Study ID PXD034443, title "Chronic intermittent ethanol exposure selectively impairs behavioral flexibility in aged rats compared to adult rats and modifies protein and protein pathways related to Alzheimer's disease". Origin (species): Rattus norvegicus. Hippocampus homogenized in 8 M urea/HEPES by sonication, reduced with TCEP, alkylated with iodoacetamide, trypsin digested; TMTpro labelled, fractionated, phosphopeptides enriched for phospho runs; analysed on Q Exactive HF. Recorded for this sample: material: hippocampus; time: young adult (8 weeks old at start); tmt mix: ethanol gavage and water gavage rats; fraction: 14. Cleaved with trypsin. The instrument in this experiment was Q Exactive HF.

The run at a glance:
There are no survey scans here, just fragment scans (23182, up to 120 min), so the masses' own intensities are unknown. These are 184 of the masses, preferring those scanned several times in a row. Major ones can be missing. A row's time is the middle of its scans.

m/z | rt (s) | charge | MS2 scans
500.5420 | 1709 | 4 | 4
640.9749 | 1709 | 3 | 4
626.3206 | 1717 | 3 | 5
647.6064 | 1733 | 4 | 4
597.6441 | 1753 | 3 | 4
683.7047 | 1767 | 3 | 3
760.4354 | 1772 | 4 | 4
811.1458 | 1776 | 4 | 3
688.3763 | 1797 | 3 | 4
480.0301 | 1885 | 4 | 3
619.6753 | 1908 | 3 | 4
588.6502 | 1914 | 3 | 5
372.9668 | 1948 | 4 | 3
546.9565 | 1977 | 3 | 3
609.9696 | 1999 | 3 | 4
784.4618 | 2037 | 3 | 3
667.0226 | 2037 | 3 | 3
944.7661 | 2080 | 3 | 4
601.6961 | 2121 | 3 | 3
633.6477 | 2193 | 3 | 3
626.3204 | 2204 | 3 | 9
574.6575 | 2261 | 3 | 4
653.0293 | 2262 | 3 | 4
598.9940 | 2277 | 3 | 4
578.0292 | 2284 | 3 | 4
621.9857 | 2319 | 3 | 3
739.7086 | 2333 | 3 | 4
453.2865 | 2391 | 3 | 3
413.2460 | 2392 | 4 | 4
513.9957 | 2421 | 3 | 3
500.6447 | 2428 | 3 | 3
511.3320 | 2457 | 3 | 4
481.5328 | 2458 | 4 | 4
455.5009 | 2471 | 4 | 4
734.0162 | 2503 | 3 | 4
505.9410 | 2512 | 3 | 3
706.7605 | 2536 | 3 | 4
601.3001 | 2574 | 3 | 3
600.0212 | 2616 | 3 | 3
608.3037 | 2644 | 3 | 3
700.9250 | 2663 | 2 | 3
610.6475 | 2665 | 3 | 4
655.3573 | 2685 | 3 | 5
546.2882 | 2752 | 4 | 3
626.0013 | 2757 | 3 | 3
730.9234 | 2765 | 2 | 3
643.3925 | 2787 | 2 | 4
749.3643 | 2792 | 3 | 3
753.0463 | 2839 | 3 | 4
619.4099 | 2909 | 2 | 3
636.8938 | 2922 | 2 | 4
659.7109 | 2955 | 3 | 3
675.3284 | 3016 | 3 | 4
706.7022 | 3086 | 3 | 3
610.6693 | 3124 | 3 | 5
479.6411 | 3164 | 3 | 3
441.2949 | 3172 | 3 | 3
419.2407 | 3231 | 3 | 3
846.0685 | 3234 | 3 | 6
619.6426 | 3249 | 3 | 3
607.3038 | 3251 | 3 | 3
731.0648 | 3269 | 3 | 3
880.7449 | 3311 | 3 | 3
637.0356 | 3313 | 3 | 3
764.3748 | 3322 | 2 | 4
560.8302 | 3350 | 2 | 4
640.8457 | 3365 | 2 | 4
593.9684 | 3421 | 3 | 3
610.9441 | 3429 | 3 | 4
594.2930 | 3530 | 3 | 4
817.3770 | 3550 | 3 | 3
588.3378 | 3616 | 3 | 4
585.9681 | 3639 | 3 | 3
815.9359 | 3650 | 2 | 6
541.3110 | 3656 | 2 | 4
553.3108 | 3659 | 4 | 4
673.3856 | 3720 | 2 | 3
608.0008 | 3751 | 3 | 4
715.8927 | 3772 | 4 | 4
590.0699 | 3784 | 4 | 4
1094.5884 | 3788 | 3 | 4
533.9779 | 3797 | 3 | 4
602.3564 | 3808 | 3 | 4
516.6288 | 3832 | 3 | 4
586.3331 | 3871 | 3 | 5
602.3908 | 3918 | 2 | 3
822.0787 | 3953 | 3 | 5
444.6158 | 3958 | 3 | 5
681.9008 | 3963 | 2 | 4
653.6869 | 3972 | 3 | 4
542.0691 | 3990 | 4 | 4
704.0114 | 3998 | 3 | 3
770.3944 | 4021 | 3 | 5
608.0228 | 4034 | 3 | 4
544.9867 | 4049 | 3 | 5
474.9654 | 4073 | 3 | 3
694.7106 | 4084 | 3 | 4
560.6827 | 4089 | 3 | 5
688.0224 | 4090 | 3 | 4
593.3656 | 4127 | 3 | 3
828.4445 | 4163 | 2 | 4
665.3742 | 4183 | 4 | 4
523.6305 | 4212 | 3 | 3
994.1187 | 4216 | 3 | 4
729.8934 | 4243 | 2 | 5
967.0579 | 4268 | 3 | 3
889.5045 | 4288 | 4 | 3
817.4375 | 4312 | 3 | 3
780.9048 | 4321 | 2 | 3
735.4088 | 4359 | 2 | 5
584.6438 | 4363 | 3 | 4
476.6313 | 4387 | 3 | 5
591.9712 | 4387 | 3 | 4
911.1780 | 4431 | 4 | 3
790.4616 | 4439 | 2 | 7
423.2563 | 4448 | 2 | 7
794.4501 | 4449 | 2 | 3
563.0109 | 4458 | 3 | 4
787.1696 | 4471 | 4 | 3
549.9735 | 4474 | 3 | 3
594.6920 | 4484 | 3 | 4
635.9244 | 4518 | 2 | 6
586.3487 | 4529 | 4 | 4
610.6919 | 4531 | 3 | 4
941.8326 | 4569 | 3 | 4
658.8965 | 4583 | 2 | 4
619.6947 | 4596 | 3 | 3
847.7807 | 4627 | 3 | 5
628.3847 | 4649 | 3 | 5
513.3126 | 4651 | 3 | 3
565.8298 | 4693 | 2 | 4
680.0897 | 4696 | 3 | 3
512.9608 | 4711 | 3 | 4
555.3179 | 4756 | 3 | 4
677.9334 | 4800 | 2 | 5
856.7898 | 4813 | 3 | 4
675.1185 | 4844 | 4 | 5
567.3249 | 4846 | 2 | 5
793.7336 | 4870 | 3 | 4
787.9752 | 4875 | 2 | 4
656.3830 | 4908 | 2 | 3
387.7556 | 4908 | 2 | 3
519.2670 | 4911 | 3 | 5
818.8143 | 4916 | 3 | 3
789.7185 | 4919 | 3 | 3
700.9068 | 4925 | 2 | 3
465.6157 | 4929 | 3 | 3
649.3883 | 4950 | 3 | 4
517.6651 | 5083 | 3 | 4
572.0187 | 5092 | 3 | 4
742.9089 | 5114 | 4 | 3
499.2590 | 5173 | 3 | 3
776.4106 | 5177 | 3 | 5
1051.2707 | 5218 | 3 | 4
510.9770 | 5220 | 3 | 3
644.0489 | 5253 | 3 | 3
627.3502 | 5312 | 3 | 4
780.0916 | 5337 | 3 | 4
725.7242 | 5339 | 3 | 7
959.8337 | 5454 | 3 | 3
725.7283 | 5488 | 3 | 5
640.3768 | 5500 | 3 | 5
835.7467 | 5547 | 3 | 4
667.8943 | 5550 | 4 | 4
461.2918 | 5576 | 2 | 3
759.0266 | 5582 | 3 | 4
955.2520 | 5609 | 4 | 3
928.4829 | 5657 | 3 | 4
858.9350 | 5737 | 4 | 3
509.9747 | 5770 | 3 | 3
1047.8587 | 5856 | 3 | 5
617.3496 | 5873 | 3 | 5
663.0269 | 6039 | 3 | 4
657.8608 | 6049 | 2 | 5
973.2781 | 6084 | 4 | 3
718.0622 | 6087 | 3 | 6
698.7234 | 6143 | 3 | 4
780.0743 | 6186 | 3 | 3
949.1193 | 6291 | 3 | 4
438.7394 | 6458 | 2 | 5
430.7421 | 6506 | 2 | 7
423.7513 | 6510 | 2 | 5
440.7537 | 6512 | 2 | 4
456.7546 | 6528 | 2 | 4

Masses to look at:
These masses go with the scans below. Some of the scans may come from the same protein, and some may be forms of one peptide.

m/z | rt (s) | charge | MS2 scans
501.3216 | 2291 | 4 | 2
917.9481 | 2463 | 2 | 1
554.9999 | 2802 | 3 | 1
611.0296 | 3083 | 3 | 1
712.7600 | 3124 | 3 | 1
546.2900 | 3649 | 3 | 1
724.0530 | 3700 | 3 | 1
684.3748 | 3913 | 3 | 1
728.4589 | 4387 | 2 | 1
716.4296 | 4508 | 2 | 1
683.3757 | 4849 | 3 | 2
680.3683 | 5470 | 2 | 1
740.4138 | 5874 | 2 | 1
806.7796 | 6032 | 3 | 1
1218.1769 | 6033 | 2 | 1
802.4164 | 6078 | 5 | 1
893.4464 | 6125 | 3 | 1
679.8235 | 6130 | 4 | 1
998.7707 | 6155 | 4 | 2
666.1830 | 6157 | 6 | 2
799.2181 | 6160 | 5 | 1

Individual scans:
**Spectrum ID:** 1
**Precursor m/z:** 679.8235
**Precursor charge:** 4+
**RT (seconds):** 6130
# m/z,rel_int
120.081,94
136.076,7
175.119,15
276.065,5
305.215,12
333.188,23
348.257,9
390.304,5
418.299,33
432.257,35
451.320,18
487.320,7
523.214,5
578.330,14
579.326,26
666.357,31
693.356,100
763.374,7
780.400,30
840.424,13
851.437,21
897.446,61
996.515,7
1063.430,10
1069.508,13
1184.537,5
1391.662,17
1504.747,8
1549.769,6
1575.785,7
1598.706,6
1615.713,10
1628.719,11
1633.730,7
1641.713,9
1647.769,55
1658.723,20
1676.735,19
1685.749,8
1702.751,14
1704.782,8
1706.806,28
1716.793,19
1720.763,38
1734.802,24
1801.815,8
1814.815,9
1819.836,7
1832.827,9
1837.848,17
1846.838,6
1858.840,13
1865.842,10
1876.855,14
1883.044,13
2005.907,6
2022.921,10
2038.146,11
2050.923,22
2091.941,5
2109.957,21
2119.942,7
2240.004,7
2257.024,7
Top candidate: [TMTpro]-LC[Carbamidomethyl]DFGVSGQLIDSMANSFVGTR with a calcium ion in place of two protons (+37.947 Da); the site is not settled 90%
From: Dual specificity mitogen-activated protein kinase kinase 1 (Map2k1, Q01986) (or a close relative)
Annotated peaks: {"693.356": "b3", "120.081": "immonium F", "897.446": "b5", "1647.769": "b12", "1720.763": "y16", "432.257": "y4", "418.299": "b1", "666.357": "y6", "780.400": "y7", "1706.806": "a13", "579.326": "y5", "1734.802": "b13", "333.188": "y3", "2050.923": "b16", "851.437": "y8", "1716.793": "b13-H2O", "1837.848": "a14", "175.119": "y1", "1876.855": "y18", "578.330": "b2", "1702.751": "y16-H2O", "840.424": "b4", "1858.840": "y18-H2O", "1069.508": "y10", "305.215": "intact tag", "1615.713": "y15-H2O", "2022.921": "a16", "1865.842": "b14", "1801.815": "y17-H2O", "1819.836": "y17", "996.515": "b6", "763.374": "y7-NH3", "2119.942": "b17-H2O", "1633.730": "y15", "2005.907": "y19-H2O", "390.304": "a1", "276.065": "int(C[Carbamidomethyl]D)"}

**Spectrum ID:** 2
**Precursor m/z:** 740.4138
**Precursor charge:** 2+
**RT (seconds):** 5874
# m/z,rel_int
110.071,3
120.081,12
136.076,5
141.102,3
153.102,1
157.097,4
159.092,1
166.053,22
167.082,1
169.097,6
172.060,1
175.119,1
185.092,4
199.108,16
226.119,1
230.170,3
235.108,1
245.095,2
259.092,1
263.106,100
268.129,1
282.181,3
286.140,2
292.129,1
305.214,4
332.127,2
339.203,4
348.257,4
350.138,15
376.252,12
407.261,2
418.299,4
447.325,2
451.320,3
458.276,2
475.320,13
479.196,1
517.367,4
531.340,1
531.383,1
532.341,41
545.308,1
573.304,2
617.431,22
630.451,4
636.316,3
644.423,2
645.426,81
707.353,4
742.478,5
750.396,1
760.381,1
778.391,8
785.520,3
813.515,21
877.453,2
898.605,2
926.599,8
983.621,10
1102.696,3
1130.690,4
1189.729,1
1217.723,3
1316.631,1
Top candidate: [TMTpro]-AVGIPALGFSPM[Oxidation] 99%
From: Aminoacylase-1A (Acy1a, Q6AYS7) (or a close relative)
Annotated peaks: {"263.106": "y2", "645.426": "b4", "532.341": "b3", "617.431": "a4", "166.053": "y1", "813.515": "b6", "199.108": "y2-CH4SO", "350.138": "y3", "475.320": "b2", "376.252": "b1", "120.081": "immonium F", "983.621": "b8", "926.599": "b7", "169.097": "int(PA)", "742.478": "b5", "185.092": "int(SP)", "339.203": "int(GIPA)", "348.257": "a1", "1130.690": "b9", "157.097": "int(VG)", "305.214": "intact tag", "1102.696": "a9", "785.520": "a6", "141.102": "int(PA-CO)", "282.181": "int(IPA)", "1217.723": "b10", "332.127": "y3-H2O", "573.304": "int(PALGFS)", "898.605": "a7", "286.140": "y3-CH4SO", "447.325": "a2", "245.095": "y2-H2O", "235.108": "int(FS)", "292.129": "int(GFS)", "1189.729": "a10", "479.196": "y4-H2O", "167.082": "int(SP-H2O)"}

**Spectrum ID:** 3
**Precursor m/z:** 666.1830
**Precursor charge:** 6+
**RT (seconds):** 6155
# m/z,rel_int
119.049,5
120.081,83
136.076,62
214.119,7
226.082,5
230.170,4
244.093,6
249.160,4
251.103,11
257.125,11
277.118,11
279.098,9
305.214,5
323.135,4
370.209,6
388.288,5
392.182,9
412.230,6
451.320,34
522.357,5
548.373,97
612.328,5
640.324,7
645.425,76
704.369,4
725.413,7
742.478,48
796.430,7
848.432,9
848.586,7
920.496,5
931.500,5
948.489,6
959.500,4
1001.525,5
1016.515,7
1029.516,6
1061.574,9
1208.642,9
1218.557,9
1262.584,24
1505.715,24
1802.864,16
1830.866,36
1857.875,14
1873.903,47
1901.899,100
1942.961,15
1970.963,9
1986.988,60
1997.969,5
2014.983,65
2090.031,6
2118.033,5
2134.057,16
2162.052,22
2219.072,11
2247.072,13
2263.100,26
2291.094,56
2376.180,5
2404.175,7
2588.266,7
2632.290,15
Top candidate: TPGRPLSSYGMDSRPPMAIFELLDYIVNEPPPK[TMTpro] 99%
From: Dual specificity mitogen-activated protein kinase kinase 1 (Map2k1, Q01986)
Annotated peaks: {"1901.899": "b18", "548.373": "y2", "120.081": "immonium F", "645.425": "y3", "2014.983": "b19", "136.076": "immonium Y", "1986.988": "a19", "2291.094": "b21", "742.478": "y4", "1873.903": "a18", "1830.866": "b17", "451.320": "y1", "2263.100": "a21", "1262.584": "b12", "1505.715": "b14", "2162.052": "b20", "1802.864": "a17", "2134.057": "a20", "2632.290": "b24", "277.118": "int(FE)", "251.103": "int(SY)", "392.182": "int(LDY)", "279.098": "int(DY)", "796.430": "b8", "1016.515": "b10", "2404.175": "b22", "214.119": "int(VN)", "412.230": "b4", "244.093": "int(NE)", "305.214": "intact tag", "226.082": "int(NE-H2O)", "931.500": "a9", "2376.180": "a22", "1997.969": "b19-NH3", "959.500": "b9"}

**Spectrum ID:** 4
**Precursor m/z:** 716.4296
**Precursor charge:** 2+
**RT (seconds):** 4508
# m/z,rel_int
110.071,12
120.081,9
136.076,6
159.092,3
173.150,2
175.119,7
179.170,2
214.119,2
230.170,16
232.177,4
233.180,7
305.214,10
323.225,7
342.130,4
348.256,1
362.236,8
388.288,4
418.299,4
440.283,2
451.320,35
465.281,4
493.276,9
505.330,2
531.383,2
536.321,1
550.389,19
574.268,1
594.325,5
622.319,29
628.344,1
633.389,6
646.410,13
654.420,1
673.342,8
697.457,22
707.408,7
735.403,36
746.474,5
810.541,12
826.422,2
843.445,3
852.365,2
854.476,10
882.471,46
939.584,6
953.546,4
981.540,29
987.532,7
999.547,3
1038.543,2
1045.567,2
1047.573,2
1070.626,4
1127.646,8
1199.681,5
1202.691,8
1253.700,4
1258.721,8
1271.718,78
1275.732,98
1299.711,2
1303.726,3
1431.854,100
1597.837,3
Top candidate: [TMTpro]-GMELFVK[TMTpro] 99%
From: Aminoacylase-1A (Acy1a, Q6AYS7)
Annotated peaks: {"1431.854": "p", "882.471": "b5", "735.403": "b4", "451.320": "y1", "622.319": "b3", "981.540": "b6", "697.457": "y3", "550.389": "y2", "810.541": "y4", "305.214": "intact tag", "854.476": "a5", "493.276": "b2", "120.081": "immonium F", "362.236": "b1", "707.408": "a4", "939.584": "y5", "594.325": "a3", "1070.626": "y6", "953.546": "a6", "465.281": "a2"}

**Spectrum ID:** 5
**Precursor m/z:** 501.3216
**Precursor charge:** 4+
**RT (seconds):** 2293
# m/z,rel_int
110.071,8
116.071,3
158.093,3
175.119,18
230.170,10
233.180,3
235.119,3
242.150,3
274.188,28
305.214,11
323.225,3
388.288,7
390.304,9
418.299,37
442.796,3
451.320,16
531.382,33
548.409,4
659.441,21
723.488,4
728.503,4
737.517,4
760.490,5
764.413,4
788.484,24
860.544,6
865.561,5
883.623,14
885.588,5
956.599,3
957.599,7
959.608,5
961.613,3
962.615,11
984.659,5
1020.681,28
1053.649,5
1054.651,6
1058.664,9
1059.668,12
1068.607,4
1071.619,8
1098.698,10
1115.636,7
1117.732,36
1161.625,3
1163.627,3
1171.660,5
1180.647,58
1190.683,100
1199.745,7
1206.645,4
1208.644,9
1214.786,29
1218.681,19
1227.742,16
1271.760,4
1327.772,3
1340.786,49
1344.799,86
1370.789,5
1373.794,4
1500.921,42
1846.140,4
Top candidate: [TMTpro]-IIQEPPHK[TMTpro]K[TMTpro] 99%
From: Transcription elongation regulator 1 (Tcerg1, A0ABK0LU61)
Annotated peaks: {"418.299": "b1", "1117.732": "y4", "531.382": "b2", "1214.786": "y5", "1020.681": "y3", "788.484": "b4", "659.441": "b3", "451.320": "y1", "883.623": "y2", "305.214": "intact tag", "390.304": "a1", "110.071": "immonium H", "760.490": "a4"}

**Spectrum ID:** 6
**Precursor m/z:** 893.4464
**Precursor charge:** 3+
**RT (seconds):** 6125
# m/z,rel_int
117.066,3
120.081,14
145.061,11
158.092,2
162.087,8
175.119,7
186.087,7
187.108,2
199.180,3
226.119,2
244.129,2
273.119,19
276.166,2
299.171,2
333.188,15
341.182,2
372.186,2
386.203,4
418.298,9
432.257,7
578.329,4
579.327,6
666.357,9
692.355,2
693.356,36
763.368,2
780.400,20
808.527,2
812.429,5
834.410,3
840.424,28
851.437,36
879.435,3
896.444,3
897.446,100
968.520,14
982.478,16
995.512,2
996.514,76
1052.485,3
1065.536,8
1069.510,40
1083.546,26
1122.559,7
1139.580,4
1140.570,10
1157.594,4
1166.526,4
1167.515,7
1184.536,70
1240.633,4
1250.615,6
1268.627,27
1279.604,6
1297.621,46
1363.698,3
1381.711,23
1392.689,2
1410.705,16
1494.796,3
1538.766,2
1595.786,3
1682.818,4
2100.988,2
Against scan 1, the neutral mass is about 37.95 Da lighter. Shared peaks include scan 1's y1, y3, y4, y5, y6, y7, y8 and y10. Shifted by that mass: scan 1's y15 to 1595.786, y16 to 1682.818.
Top candidate: [TMTpro]-LC[Carbamidomethyl]DFGVSGQLIDSMANSFVGTR 99%
From: Dual specificity mitogen-activated protein kinase kinase 1 (Map2k1, Q01986) (or a close relative)
Annotated peaks: {"897.446": "b5", "996.514": "b6", "1184.536": "y11", "1297.621": "y12", "1069.510": "y10", "693.356": "b3", "851.437": "y8", "840.424": "b4", "1268.627": "b9", "1083.546": "b7", "1381.711": "b10", "780.400": "y7", "273.119": "int(SGQ)", "982.478": "y9", "1410.705": "y13", "333.188": "y3", "120.081": "immonium F", "968.520": "a6", "145.061": "int(SG)", "1140.570": "b8", "666.357": "y6", "418.298": "b1", "1065.536": "b7-H2O", "175.119": "y1", "1122.559": "b8-H2O", "186.087": "int(GQ)", "1167.515": "y11-NH3", "432.257": "y4", "1279.604": "y12-H2O", "579.327": "y5", "1250.615": "b9-H2O", "812.429": "a4", "578.329": "b2", "1166.526": "y11-H2O", "1682.818": "y16", "1240.633": "a9", "386.203": "int(SGQL)", "1595.786": "y15", "117.066": "int(SG-CO)", "1052.485": "y10-NH3", "834.410": "y8-NH3", "879.435": "b5-H2O", "1363.698": "b10-H2O", "1494.796": "b11", "299.171": "int(GQL)", "1392.689": "y13-H2O", "763.368": "y7-NH3", "2100.988": "y20", "244.129": "int(GVS)", "187.108": "int(VS)", "276.166": "y2", "226.119": "int(GVS-H2O)", "1538.766": "y14", "372.186": "int(VSGQ)", "158.092": "y1-NH3"}

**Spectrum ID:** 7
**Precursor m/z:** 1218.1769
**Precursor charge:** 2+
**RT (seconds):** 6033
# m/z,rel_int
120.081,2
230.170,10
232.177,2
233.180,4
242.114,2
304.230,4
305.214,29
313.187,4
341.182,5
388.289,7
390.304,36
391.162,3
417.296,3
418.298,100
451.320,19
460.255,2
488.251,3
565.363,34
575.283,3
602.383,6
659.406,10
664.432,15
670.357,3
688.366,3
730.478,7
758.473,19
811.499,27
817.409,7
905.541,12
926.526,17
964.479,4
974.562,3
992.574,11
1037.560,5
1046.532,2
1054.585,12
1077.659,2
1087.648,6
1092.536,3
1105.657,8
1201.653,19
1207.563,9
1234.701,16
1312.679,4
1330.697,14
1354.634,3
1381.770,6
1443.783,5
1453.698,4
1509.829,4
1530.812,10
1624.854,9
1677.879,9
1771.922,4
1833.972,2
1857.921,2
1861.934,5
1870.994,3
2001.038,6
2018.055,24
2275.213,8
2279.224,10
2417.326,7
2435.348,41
Top candidate: [TMTpro]-LPSGVFSLEFQDFVNK[TMTpro] 99%
From: Dual specificity mitogen-activated protein kinase kinase 1 (Map2k1, Q01986)
Annotated peaks: {"418.298": "b1", "2435.348": "p", "390.304": "a1", "565.363": "y2", "305.214": "intact tag", "811.499": "y4", "2018.055": "y15", "451.320": "y1", "758.473": "b5", "1201.653": "y7", "926.526": "y5", "1234.701": "b9", "664.432": "y3", "1330.697": "y8", "905.541": "b6", "1054.585": "y6", "992.574": "b7", "1530.812": "y10", "659.406": "b4", "1624.854": "b12", "1677.879": "y11", "1105.657": "b8", "730.478": "a5", "602.383": "b3", "1087.648": "b8-H2O", "1381.770": "b10", "2001.038": "y15-NH3", "341.182": "int(PSGV)", "1443.783": "y9", "1037.560": "y6-NH3", "1509.829": "b11", "1771.922": "b13", "1312.679": "y8-H2O", "974.562": "b7-H2O", "488.251": "int(PSGVF)", "1870.994": "b14", "391.162": "int(FQD)", "575.283": "int(PSGVFS)", "1833.972": "y13", "120.081": "immonium F", "1077.659": "a8", "242.114": "int(PSG)"}

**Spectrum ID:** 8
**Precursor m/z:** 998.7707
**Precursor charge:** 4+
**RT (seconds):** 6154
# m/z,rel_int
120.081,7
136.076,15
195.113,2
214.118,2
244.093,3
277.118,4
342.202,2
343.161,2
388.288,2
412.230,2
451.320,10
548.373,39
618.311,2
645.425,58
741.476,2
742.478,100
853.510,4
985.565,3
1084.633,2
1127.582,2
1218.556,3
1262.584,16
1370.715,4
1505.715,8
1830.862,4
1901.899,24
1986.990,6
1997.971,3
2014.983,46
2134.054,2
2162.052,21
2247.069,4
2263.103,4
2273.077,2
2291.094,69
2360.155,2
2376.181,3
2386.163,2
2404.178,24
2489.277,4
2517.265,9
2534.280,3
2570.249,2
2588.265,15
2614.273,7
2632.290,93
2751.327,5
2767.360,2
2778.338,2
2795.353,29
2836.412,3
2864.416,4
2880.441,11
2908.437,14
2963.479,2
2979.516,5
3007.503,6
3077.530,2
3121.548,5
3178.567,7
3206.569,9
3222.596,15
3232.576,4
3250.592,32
Same neutral mass as scan 3, at another charge and at about the same time. The peaks in common include that scan's b20, b21, b22, b24, y1, y2, y3 and y4.
Top candidate: TPGRPLSSYGMDSRPPMAIFELLDYIVNEPPPK[TMTpro] 99%
From: Dual specificity mitogen-activated protein kinase kinase 1 (Map2k1, Q01986)
Annotated peaks: {"742.478": "y4", "2632.290": "b24", "2291.094": "b21", "645.425": "y3", "2014.983": "b19", "548.373": "y2", "3250.592": "b29", "2795.353": "b25", "2404.178": "b22", "1901.899": "b18", "2162.052": "b20", "1262.584": "b12", "136.076": "immonium Y", "3222.596": "a29", "2908.437": "b26", "2880.441": "a26", "451.320": "y1", "2517.265": "b23", "1505.715": "b14", "120.081": "immonium F", "2614.273": "b24-H2O", "3007.503": "b27", "1986.990": "a19", "3121.548": "b28", "2979.516": "a27", "1830.862": "b17", "853.510": "y5-H2O", "2489.277": "a23", "2263.103": "a21", "3232.576": "b29-H2O", "277.118": "int(FE)", "2376.181": "a22", "244.093": "int(NE)", "985.565": "y6", "1997.971": "b19-NH3", "2778.338": "b25-NH3", "2767.360": "a25", "342.202": "int(LLD)", "195.113": "int(PP)", "2273.077": "b21-H2O", "343.161": "int(VNE)", "2134.054": "a20", "1084.633": "y7", "2386.163": "b22-H2O", "412.230": "b4", "214.118": "int(VN)"}

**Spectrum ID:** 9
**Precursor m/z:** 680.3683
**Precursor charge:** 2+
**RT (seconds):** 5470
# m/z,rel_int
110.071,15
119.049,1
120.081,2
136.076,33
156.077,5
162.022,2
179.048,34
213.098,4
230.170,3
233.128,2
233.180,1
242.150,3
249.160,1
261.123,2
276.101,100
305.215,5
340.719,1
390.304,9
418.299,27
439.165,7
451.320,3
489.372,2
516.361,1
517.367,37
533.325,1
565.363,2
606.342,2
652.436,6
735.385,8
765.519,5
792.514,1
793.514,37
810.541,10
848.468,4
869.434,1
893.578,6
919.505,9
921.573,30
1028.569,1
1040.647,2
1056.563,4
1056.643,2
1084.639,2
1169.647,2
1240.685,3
Top candidate: [TMTpro]-IVYLQYPC[Carbamidomethyl] 99%
From: Acylamino-acid-releasing enzyme (Apeh, P13676)
Annotated peaks: {"276.101": "y2", "517.367": "b2", "793.514": "b4", "179.048": "y1", "136.076": "immonium Y", "921.573": "b5", "418.299": "b1", "390.304": "a1", "439.165": "y3", "652.436": "a3", "893.578": "a5", "305.215": "intact tag", "765.519": "a4", "242.150": "int(LQ)", "1056.643": "a6", "261.123": "int(YP)", "233.128": "int(YP-CO)", "489.372": "a2", "1084.639": "b6"}

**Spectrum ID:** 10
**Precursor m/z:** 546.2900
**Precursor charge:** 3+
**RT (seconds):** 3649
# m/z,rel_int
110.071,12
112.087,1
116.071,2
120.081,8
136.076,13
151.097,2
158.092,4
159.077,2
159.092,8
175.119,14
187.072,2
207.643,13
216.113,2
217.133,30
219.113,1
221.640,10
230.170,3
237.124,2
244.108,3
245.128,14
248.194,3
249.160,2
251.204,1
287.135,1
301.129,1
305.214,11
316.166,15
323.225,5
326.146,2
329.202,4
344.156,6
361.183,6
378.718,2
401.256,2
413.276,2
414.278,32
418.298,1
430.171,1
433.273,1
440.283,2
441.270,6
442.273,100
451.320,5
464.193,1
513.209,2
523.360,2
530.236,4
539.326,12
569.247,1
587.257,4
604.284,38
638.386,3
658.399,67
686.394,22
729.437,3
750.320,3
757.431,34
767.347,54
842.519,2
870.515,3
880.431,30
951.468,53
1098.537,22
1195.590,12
Top candidate: [TMTpro]-HPFALYGWGER 99%
From: Centriole, cilia and spindle-associated protein (Ccsap, A0ABK0LGN9)
Annotated peaks: {"442.273": "b1", "658.399": "a3", "767.347": "y6", "951.468": "y8", "604.284": "y5", "757.431": "b4", "414.278": "a1", "880.431": "y7", "217.133": "int(PF-CO)", "686.394": "b3", "1098.537": "y9", "316.166": "int(PFA)", "245.128": "int(PF)", "175.119": "y1", "136.076": "immonium Y", "539.326": "b2", "110.071": "immonium H", "1195.590": "y10", "305.214": "intact tag", "221.640": "b1²⁺", "120.081": "immonium F", "159.092": "immonium W", "344.156": "y3-NH3", "361.183": "y3", "587.257": "y5-NH3", "530.236": "y4-NH3", "158.092": "y1-NH3", "244.108": "int(GW)", "750.320": "y6-NH3", "729.437": "a4", "870.515": "b5", "187.072": "int(GE)", "842.519": "a5", "216.113": "int(GW-CO)", "159.077": "int(GE-CO)", "464.193": "int(YGWG)", "430.171": "int(GWGE)", "112.087": "immonium R-NH3", "301.129": "int(GWG)", "287.135": "y2-NH3", "219.113": "int(FA)"}

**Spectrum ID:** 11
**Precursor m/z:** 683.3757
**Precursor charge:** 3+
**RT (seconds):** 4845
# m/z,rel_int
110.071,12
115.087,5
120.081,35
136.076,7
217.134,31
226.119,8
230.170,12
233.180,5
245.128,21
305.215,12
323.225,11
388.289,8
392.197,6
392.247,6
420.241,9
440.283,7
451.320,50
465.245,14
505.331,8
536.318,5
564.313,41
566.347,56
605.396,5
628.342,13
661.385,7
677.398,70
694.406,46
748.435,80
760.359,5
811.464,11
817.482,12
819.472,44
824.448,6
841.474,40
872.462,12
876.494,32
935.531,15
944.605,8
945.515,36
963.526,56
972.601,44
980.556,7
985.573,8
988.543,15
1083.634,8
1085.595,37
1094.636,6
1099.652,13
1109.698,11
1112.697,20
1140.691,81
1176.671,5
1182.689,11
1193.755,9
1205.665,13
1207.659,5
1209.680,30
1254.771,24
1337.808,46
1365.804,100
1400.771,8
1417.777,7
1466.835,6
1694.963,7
Top candidate: [TMTpro]-C[Carbamidomethyl]VLAAGSPFFQDK[TMTpro] 99%
From: Zinc finger and BTB domain containing 20 (Zbtb20, D4A1U1)
Annotated peaks: {"748.435": "b4", "677.398": "b3", "963.526": "b7", "566.347": "y2", "451.320": "y1", "694.406": "y3", "819.472": "b5", "564.313": "b2", "841.474": "y4", "1085.595": "y6", "945.515": "b7-H2O", "120.081": "immonium F", "876.494": "b6", "217.134": "int(PF-CO)", "245.128": "int(PF)", "988.543": "y5", "935.531": "a7", "465.245": "b1", "305.215": "intact tag", "824.448": "y4-NH3", "392.197": "int(PFF)", "536.318": "a2"}

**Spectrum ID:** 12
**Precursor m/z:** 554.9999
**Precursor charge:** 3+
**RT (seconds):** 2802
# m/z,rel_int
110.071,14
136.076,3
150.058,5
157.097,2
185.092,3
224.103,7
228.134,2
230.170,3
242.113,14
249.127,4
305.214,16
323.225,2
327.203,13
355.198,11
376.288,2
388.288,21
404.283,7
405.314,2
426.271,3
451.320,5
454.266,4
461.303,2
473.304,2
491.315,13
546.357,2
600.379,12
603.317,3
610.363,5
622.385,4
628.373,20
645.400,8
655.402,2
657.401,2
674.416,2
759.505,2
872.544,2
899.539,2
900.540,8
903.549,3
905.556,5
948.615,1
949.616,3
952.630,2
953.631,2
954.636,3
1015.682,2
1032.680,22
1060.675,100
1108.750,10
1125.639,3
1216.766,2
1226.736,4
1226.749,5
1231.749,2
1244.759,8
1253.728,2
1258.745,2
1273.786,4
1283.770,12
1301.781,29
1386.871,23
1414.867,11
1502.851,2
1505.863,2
Top candidate: [TMTpro]-VSHK[TMTpro]PSGLVM 99%
From: Dual specificity mitogen-activated protein kinase kinase 1 (Map2k1, Q01986)
Annotated peaks: {"1060.675": "b4", "1301.781": "b7", "1386.871": "a8", "1032.680": "a4", "628.373": "b3", "305.214": "intact tag", "242.113": "int(PSG)", "110.071": "immonium H", "491.315": "b2", "1283.770": "b7-H2O", "600.379": "a3", "355.198": "int(PSGL)", "1414.867": "b8", "1244.759": "b6", "404.283": "b1", "224.103": "int(PSG-H2O)", "150.058": "y1", "610.363": "b3-H2O", "1226.749": "b6-H2O", "1273.786": "a7", "454.266": "int(PSGLV)", "249.127": "y2", "603.317": "y6", "185.092": "int(PS)", "473.304": "b2-H2O", "157.097": "int(PS-CO)", "376.288": "a1", "657.401": "int(SHK[TMTpro])", "674.416": "int(K[TMTpro]PSG)", "1216.766": "a6"}

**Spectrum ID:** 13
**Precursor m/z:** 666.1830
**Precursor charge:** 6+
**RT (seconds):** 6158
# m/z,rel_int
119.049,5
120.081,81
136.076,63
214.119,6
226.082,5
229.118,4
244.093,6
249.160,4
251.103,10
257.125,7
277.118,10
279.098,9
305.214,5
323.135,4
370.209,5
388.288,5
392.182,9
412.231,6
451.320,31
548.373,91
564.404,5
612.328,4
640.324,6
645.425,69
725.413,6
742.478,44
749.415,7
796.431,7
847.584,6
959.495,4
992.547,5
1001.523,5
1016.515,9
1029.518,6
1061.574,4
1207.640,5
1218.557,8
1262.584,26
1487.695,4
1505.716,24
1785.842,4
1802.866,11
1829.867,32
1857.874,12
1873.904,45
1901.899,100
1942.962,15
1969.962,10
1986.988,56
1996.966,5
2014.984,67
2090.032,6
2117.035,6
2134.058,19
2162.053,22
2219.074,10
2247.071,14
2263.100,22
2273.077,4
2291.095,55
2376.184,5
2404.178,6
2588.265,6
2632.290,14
The same precursor as scan 3 and at about the same time. The peaks in common include scan 3's b20, b21, b22, b24, y1, y2, y3 and y4.
Top candidate: TPGRPLSSYGMDSRPPMAIFELLDYIVNEPPPK[TMTpro] 99%
From: Dual specificity mitogen-activated protein kinase kinase 1 (Map2k1, Q01986)
Annotated peaks: {"1901.899": "b18", "548.373": "y2", "120.081": "immonium F", "645.425": "y3", "2014.984": "b19", "136.076": "immonium Y", "1986.988": "a19", "2291.095": "b21", "1873.904": "a18", "742.478": "y4", "451.320": "y1", "1262.584": "b12", "1505.716": "b14", "2263.100": "a21", "2162.053": "b20", "2134.058": "a20", "2632.290": "b24", "277.118": "int(FE)", "251.103": "int(SY)", "392.182": "int(LDY)", "279.098": "int(DY)", "1016.515": "b10", "796.431": "b8", "412.231": "b4", "214.119": "int(VN)", "244.093": "int(NE)", "2404.178": "b22", "226.082": "int(NE-H2O)", "305.214": "intact tag", "2376.184": "a22", "1996.966": "b19-H2O", "959.495": "b9", "1487.695": "b14-H2O", "229.118": "int(LD)", "2273.077": "b21-H2O"}

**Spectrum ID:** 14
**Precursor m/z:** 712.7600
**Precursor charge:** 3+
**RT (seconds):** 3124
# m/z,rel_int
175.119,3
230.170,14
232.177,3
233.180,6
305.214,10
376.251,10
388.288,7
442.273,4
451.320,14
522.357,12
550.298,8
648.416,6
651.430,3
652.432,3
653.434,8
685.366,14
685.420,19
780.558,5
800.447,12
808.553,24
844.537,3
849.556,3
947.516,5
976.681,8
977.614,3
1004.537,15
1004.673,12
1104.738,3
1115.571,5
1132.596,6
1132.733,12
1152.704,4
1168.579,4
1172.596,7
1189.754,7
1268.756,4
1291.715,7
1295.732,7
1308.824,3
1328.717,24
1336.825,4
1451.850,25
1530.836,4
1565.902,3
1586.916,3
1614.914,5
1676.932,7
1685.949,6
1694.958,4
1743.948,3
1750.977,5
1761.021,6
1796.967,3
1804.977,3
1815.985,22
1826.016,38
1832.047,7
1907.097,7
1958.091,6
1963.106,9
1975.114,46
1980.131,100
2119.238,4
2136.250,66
Top candidate: [TMTpro]-AK[TMTpro]PVQGFDYAK[TMTpro] 99%
From: RIKEN cDNA D430041D05 gene like (G2, A0A8I6GJS5)
Annotated peaks: {"2136.250": "p", "1451.850": "b8", "808.553": "b2", "1328.717": "y9", "685.420": "y3", "1004.537": "y6", "451.320": "y1", "800.447": "y4", "1132.733": "b5", "522.357": "y2", "1004.673": "b4", "376.251": "b1", "305.214": "intact tag", "976.681": "a4", "1189.754": "b6", "1132.596": "y7", "1685.949": "b10", "1761.021": "y10", "1115.571": "y7-NH3", "780.558": "a2", "947.516": "y5", "1614.914": "b9", "1336.825": "b7", "1586.916": "a9", "1308.824": "a7", "1104.738": "a5"}

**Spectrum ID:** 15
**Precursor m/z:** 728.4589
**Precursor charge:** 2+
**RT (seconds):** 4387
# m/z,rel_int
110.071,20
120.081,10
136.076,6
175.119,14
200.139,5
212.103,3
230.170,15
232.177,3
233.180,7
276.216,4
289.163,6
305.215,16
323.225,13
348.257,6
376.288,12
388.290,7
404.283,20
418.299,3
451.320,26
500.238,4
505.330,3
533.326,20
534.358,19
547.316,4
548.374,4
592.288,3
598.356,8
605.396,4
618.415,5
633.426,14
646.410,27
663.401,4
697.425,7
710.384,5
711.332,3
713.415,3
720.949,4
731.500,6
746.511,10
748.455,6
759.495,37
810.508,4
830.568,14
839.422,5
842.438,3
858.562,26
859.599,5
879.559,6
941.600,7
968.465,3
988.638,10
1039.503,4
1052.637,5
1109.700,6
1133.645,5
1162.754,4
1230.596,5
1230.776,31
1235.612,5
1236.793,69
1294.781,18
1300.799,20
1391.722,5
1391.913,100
Top candidate: [TMTpro]-VELLVM[Oxidation]K[TMTpro] 99%
From: 26S proteasome non-ATPase regulatory subunit 13 (Psmd13, B0BN93)
Annotated peaks: {"759.495": "b4", "646.410": "b3", "858.562": "b5", "451.320": "y1", "404.283": "b1", "533.326": "b2", "534.358": "y2-CH4SO", "305.215": "intact tag", "830.568": "a5", "633.426": "y3-CH4SO", "376.288": "a1", "746.511": "y4-CH4SO", "988.638": "y6-CH4SO", "598.356": "y2", "697.425": "y3", "941.600": "b6-CH4SO", "731.500": "a4", "618.415": "a3", "859.599": "y5-CH4SO", "1052.637": "y6", "810.508": "y4", "505.330": "a2"}

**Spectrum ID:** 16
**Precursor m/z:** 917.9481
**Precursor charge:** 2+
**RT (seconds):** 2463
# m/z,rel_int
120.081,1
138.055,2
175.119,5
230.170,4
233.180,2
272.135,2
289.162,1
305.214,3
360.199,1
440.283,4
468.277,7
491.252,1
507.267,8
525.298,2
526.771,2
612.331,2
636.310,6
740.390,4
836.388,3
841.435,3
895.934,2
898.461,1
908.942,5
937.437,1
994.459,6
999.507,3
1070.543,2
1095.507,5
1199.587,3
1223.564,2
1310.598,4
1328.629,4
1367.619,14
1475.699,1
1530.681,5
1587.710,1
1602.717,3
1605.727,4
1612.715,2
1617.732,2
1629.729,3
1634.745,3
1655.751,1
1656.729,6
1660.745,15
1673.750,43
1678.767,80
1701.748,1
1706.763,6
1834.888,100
Top candidate: [TMTpro]-YGSQTGTAEEFANR 99%
From: NADPH--cytochrome P450 reductase (Por, P00388)
Annotated peaks: {"1834.888": "p", "1367.619": "y13", "507.267": "y4", "468.277": "b1", "636.310": "y5", "994.459": "y9", "175.119": "y1", "1095.507": "y10", "908.942": "p-H2O²⁺", "740.390": "b4", "440.283": "a1", "1310.598": "y12", "1328.629": "b10", "305.214": "intact tag", "1199.587": "b9", "999.507": "b7", "841.435": "b5", "836.388": "y7", "525.298": "b2", "612.331": "b3", "1070.543": "b8", "1223.564": "y11", "272.135": "y2-NH3", "120.081": "immonium F", "898.461": "b6", "1475.699": "b11", "937.437": "y8", "360.199": "y3", "289.162": "y2"}

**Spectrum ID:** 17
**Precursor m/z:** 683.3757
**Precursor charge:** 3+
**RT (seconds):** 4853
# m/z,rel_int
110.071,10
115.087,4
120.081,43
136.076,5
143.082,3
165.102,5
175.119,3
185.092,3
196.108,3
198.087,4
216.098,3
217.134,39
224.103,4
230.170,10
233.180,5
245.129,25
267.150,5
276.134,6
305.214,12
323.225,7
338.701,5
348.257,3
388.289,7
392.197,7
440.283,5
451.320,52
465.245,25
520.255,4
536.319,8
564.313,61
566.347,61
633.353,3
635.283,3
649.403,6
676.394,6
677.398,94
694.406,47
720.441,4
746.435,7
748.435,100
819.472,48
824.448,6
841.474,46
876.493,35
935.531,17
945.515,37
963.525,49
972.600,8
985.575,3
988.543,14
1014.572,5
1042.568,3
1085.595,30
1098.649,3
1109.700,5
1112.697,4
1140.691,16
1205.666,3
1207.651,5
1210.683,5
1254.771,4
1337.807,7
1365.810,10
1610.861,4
The same precursor as scan 11 and at about the same time. The peaks in common include scan 11's b6, b7, y1, y2, y3, y4, y5 and y6.
Top candidate: [TMTpro]-C[Carbamidomethyl]VLAAGSPFFQDK[TMTpro] 99%
From: Zinc finger and BTB domain containing 20 (Zbtb20, D4A1U1)
Annotated peaks: {"748.435": "b4", "677.398": "b3", "566.347": "y2", "564.313": "b2", "451.320": "y1", "963.525": "b7", "819.472": "b5", "694.406": "y3", "841.474": "y4", "120.081": "immonium F", "217.134": "int(PF-CO)", "945.515": "b7-H2O", "876.493": "b6", "1085.595": "y6", "245.129": "int(PF)", "465.245": "b1", "935.531": "a7", "988.543": "y5", "305.214": "intact tag", "536.319": "a2", "392.197": "int(PFF)", "824.448": "y4-NH3", "649.403": "a3", "276.134": "int(FQ)", "676.394": "y3-H2O", "1207.651": "b9", "338.701": "y3-H2O²⁺", "720.441": "a4", "198.087": "int(AGS-H2O)", "115.087": "int(AA-CO)", "520.255": "int(PFFQ)", "1042.568": "b8-H2O", "143.082": "int(AA)", "185.092": "int(SP)", "635.283": "int(PFFQD)", "216.098": "int(AGS)"}

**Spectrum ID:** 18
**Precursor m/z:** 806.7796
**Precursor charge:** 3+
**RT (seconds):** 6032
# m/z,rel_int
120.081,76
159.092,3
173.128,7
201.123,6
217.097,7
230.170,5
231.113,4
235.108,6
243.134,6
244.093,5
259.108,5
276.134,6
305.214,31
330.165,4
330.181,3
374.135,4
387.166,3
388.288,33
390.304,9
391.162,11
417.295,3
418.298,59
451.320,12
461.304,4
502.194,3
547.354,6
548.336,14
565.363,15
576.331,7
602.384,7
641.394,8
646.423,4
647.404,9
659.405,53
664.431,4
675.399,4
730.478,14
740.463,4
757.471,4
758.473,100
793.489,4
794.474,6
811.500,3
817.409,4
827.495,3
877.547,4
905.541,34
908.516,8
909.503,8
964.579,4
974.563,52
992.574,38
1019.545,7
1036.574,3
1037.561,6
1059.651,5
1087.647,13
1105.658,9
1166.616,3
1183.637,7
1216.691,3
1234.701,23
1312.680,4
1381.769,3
Top candidate: none found

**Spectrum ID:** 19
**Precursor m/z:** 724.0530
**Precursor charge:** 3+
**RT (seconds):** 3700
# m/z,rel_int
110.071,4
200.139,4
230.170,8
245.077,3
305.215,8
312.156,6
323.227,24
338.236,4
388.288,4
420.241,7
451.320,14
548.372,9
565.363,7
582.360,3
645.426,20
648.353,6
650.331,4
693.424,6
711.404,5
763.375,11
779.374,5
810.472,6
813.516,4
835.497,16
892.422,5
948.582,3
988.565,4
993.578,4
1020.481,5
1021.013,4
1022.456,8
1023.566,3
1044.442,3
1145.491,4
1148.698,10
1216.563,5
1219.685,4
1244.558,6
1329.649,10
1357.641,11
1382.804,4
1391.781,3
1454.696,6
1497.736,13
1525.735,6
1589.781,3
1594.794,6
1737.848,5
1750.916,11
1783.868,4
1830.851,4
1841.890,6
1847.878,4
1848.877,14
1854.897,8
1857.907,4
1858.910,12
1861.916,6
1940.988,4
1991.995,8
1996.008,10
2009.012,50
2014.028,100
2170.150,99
Top candidate: [TMTpro]-DTEEQDTVLPAPPK[TMTpro] + a sodium ion in place of a proton (+21.982 Da) (site open) 90%
From: Centriole, cilia and spindle-associated protein (Ccsap, A0ABK0LGN9)
Annotated peaks: {"2170.150": "p", "645.426": "y3", "451.320": "y1", "1497.736": "a11", "1750.916": "y13", "1357.641": "b9", "1329.649": "a9", "548.372": "y2", "305.215": "intact tag", "420.241": "b1", "1244.558": "b8", "1525.735": "b11", "1454.696": "b10", "1216.563": "a8", "779.374": "b4", "1145.491": "b7", "813.516": "y5", "650.331": "b3", "1044.442": "b6", "1391.781": "y10"}

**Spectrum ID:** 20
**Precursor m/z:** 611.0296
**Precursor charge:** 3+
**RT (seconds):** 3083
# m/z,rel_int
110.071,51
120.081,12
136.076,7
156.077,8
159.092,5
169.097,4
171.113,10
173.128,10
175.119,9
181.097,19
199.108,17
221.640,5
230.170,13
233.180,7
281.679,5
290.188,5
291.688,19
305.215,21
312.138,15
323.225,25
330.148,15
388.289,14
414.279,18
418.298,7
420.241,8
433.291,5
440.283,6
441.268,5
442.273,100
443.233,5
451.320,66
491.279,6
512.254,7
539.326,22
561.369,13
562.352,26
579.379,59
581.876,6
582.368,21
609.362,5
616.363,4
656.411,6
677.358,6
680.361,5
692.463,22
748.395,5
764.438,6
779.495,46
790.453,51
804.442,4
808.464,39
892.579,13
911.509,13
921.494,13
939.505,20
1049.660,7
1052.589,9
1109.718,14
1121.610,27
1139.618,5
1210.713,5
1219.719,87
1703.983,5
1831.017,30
Top candidate: [TMTpro]-HPAPTMLSIQK[TMTpro] 99%
From: Transcription elongation regulator 1 (Tcerg1, A0ABK0LU61)
Annotated peaks: {"442.273": "b1", "451.320": "y1", "579.379": "y2", "790.453": "b5-H2O", "110.071": "immonium H", "779.495": "y4", "808.464": "b5", "1121.610": "b8-H2O", "562.352": "y2-NH3", "539.326": "b2", "692.463": "y3", "582.368": "a3", "305.215": "intact tag", "939.505": "b6", "181.097": "int(PT-H2O)", "414.279": "a1", "199.108": "int(PT)", "330.148": "int(PTM)", "312.138": "int(PTM-H2O)", "911.509": "a6", "892.579": "y5", "561.369": "y2-H2O", "921.494": "b6-H2O", "171.113": "int(PT-CO)", "1052.589": "b7", "1139.618": "b8", "281.679": "y2-NH3²⁺", "221.640": "b1²⁺", "443.233": "int(PTML)", "169.097": "int(PA)"}

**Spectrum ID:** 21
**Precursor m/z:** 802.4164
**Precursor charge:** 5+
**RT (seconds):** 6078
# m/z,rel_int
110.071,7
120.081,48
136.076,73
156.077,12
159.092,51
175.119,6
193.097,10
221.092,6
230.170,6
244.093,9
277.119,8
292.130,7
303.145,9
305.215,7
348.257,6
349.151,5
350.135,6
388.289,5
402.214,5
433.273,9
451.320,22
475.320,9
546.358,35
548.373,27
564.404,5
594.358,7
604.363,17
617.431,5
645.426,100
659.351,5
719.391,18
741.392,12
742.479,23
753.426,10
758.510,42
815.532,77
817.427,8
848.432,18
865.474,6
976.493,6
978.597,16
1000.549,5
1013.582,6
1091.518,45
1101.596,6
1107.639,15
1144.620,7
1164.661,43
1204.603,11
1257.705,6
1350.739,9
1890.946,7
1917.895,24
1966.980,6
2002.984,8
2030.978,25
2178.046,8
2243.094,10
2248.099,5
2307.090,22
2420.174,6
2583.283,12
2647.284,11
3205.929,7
Top candidate: TPGRPLSSYGM[Oxidation]DSRPPMAIFELLDYIVNEPPPK[TMTpro] 50%; alternatively TPGRPLSSYGMDSRPPM[Oxidation]AIFELLDYIVNEPPPK[TMTpro] 20%; alternatively TP[Oxidation]GRPLSSYGMDSRPPMAIFELLDYIVNEPPPK[TMTpro] 15%; alternatively anything else 15%
The fragments leave the site open.
From: Dual specificity mitogen-activated protein kinase kinase 1 (Map2k1, Q01986)
Annotated peaks for the first candidate: {"645.426": "y3", "136.076": "immonium Y", "120.081": "immonium F", "548.373": "y2", "2030.978": "b19", "1917.895": "b18", "742.479": "y4", "2307.090": "b21", "451.320": "y1", "604.363": "b6-H2O", "2243.094": "b21-CH4SO", "2002.984": "a19", "2178.046": "b20", "305.215": "intact tag", "2420.174": "b22", "1966.980": "b19-CH4SO"}

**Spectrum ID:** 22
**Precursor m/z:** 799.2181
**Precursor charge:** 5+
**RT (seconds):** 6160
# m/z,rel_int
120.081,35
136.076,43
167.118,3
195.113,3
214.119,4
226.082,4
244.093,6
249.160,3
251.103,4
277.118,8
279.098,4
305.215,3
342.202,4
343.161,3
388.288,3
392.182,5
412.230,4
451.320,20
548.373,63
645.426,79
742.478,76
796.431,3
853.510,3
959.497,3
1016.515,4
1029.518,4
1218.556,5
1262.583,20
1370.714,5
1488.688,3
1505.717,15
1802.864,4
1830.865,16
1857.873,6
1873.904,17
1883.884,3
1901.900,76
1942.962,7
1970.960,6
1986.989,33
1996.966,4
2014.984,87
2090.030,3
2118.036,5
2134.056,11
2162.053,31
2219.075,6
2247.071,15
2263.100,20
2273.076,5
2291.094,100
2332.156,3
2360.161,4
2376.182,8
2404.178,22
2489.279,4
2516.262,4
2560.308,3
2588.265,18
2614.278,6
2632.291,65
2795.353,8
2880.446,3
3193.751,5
Same neutral mass as scan 3, at another charge and at about the same time. The peaks in common include that scan's b20, b21, b22, b24, y1, y2, y3 and y4.
Top candidate: TPGRPLSSYGMDSRPPMAIFELLDYIVNEPPPK[TMTpro] 99%
From: Dual specificity mitogen-activated protein kinase kinase 1 (Map2k1, Q01986)
Annotated peaks: {"2291.094": "b21", "2014.984": "b19", "645.426": "y3", "1901.900": "b18", "742.478": "y4", "2632.291": "b24", "548.373": "y2", "136.076": "immonium Y", "120.081": "immonium F", "1986.989": "a19", "2162.053": "b20", "2404.178": "b22", "1262.583": "b12", "2263.100": "a21", "451.320": "y1", "1873.904": "a18", "1830.865": "b17", "1505.717": "b14", "2134.056": "a20", "277.118": "int(FE)", "2376.182": "a22", "2795.353": "b25", "2614.278": "b24-H2O", "244.093": "int(NE)", "2273.076": "b21-H2O", "392.182": "int(LDY)", "214.119": "int(VN)", "1996.966": "b19-H2O", "1016.515": "b10", "226.082": "int(NE-H2O)", "279.098": "int(DY)", "1802.864": "a17", "342.202": "int(LLD)", "251.103": "int(SY)", "412.230": "b4", "959.497": "b9", "1883.884": "b18-H2O", "195.113": "int(PP)", "343.161": "int(VNE)", "1488.688": "b14-NH3", "167.118": "int(PP-CO)", "305.215": "intact tag", "796.431": "b8", "853.510": "y5-H2O"}

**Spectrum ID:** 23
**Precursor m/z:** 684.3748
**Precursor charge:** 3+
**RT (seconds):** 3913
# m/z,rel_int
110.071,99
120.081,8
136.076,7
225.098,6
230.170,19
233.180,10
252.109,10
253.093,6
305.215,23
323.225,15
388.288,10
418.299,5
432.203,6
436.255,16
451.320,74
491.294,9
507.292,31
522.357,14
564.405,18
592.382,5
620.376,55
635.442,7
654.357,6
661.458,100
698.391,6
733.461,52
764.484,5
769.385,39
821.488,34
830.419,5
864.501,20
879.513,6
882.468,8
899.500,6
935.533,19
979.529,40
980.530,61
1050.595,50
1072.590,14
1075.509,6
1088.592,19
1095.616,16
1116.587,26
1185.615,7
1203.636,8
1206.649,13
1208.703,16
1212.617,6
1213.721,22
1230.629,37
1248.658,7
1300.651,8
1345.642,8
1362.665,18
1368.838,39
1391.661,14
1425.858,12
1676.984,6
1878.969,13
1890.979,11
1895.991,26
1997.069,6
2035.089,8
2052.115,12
Top candidate: [TMTpro]-MAILMDHNC[Carbamidomethyl]PIK[TMTpro] 99%
From: Synaptic vesicular amine transporter (Slc18a2, Q01827)
Annotated peaks: {"661.458": "y3", "110.071": "immonium H", "451.320": "y1", "620.376": "b3", "733.461": "b4", "979.529": "b6", "1230.629": "b8", "821.488": "y4", "507.292": "b2", "1116.587": "b7", "305.215": "intact tag", "864.501": "b5", "1088.592": "a7", "935.533": "y5", "564.405": "y2", "436.255": "b1", "1072.590": "y6", "252.109": "int(HN)", "1300.651": "y8-H2O", "225.098": "int(DH-CO)", "253.093": "int(DH)", "1212.617": "b8-H2O", "592.382": "a3"}

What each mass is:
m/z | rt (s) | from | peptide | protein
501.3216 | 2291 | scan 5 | [TMTpro]-IIQEPPHK[TMTpro]K[TMTpro] | Tcerg1
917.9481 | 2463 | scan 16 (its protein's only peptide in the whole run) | [TMTpro]-YGSQTGTAEEFANR | Por (rests on one peptide)
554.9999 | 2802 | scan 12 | [TMTpro]-VSHK[TMTpro]PSGLVM | Map2k1
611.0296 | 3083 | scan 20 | [TMTpro]-HPAPTMLSIQK[TMTpro] | Tcerg1
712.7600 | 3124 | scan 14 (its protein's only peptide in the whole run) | [TMTpro]-AK[TMTpro]PVQGFDYAK[TMTpro] | RIKEN cDNA D430041D05 gene like (A0A8I6GJS5) (rests on one peptide)
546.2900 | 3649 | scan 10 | [TMTpro]-HPFALYGWGER | Ccsap
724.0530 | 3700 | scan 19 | [TMTpro]-DTEEQDTVLPAPPK[TMTpro] with a sodium ion in place of a proton (+21.982 Da); the site is not settled | Ccsap
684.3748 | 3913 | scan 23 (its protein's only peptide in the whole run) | [TMTpro]-MAILMDHNC[Carbamidomethyl]PIK[TMTpro] | Slc18a2 (rests on one peptide)
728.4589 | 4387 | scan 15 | [TMTpro]-VELLVM[Oxidation]K[TMTpro] | Psmd13
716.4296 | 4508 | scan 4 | [TMTpro]-GMELFVK[TMTpro] | Acy1a
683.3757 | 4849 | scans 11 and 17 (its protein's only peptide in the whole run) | [TMTpro]-C[Carbamidomethyl]VLAAGSPFFQDK[TMTpro] | Zbtb20 (rests on one peptide)
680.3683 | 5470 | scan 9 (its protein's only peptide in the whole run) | [TMTpro]-IVYLQYPC[Carbamidomethyl] | Apeh (rests on one peptide)
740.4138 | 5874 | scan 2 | [TMTpro]-AVGIPALGFSPM[Oxidation] | Acy1a (or a close relative)
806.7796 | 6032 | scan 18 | unknown | -
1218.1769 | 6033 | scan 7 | [TMTpro]-LPSGVFSLEFQDFVNK[TMTpro] | Map2k1
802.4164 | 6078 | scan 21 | TPGRPLSSYGM[Oxidation]DSRPPMAIFELLDYIVNEPPPK[TMTpro] (site uncertain) | Map2k1
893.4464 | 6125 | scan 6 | [TMTpro]-LC[Carbamidomethyl]DFGVSGQLIDSMANSFVGTR | Map2k1 (or a close relative)
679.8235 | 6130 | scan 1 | [TMTpro]-LC[Carbamidomethyl]DFGVSGQLIDSMANSFVGTR + a calcium ion in place of two protons (+37.947 Da) (site open) | Map2k1 (or a close relative)
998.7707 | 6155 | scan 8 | TPGRPLSSYGMDSRPPMAIFELLDYIVNEPPPK[TMTpro] | Map2k1
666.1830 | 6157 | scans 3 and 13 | TPGRPLSSYGMDSRPPMAIFELLDYIVNEPPPK[TMTpro] | Map2k1
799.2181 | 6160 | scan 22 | TPGRPLSSYGMDSRPPMAIFELLDYIVNEPPPK[TMTpro] | Map2k1

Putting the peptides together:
- Scans 1, 3, 6, 7, 8, 12, 13, 21 and 22: 4 peptides of Dual specificity mitogen-activated protein kinase kinase 1 (Map2k1, Q01986). These scans cover residues 85-94, 206-227 and 292-340 of its 393 residues. 1 of the peptides could also come from a close relative.
- Scans 2 and 4: 2 peptides of Aminoacylase-1A (Acy1a, Q6AYS7). These scans cover residues 154-160 and 354-365 of its 408 residues. 1 of the peptides could also come from a close relative.
- Scans 5 and 20: 2 peptides of Transcription elongation regulator 1 (Tcerg1, A0ABK0LU61). These scans cover residues 582-590 and 600-610 of its 1109 residues.
- Scans 10 and 19: 2 peptides of Centriole, cilia and spindle-associated protein (Ccsap, A0ABK0LGN9). These scans cover residues 191-204 and 259-269 of its 347 residues.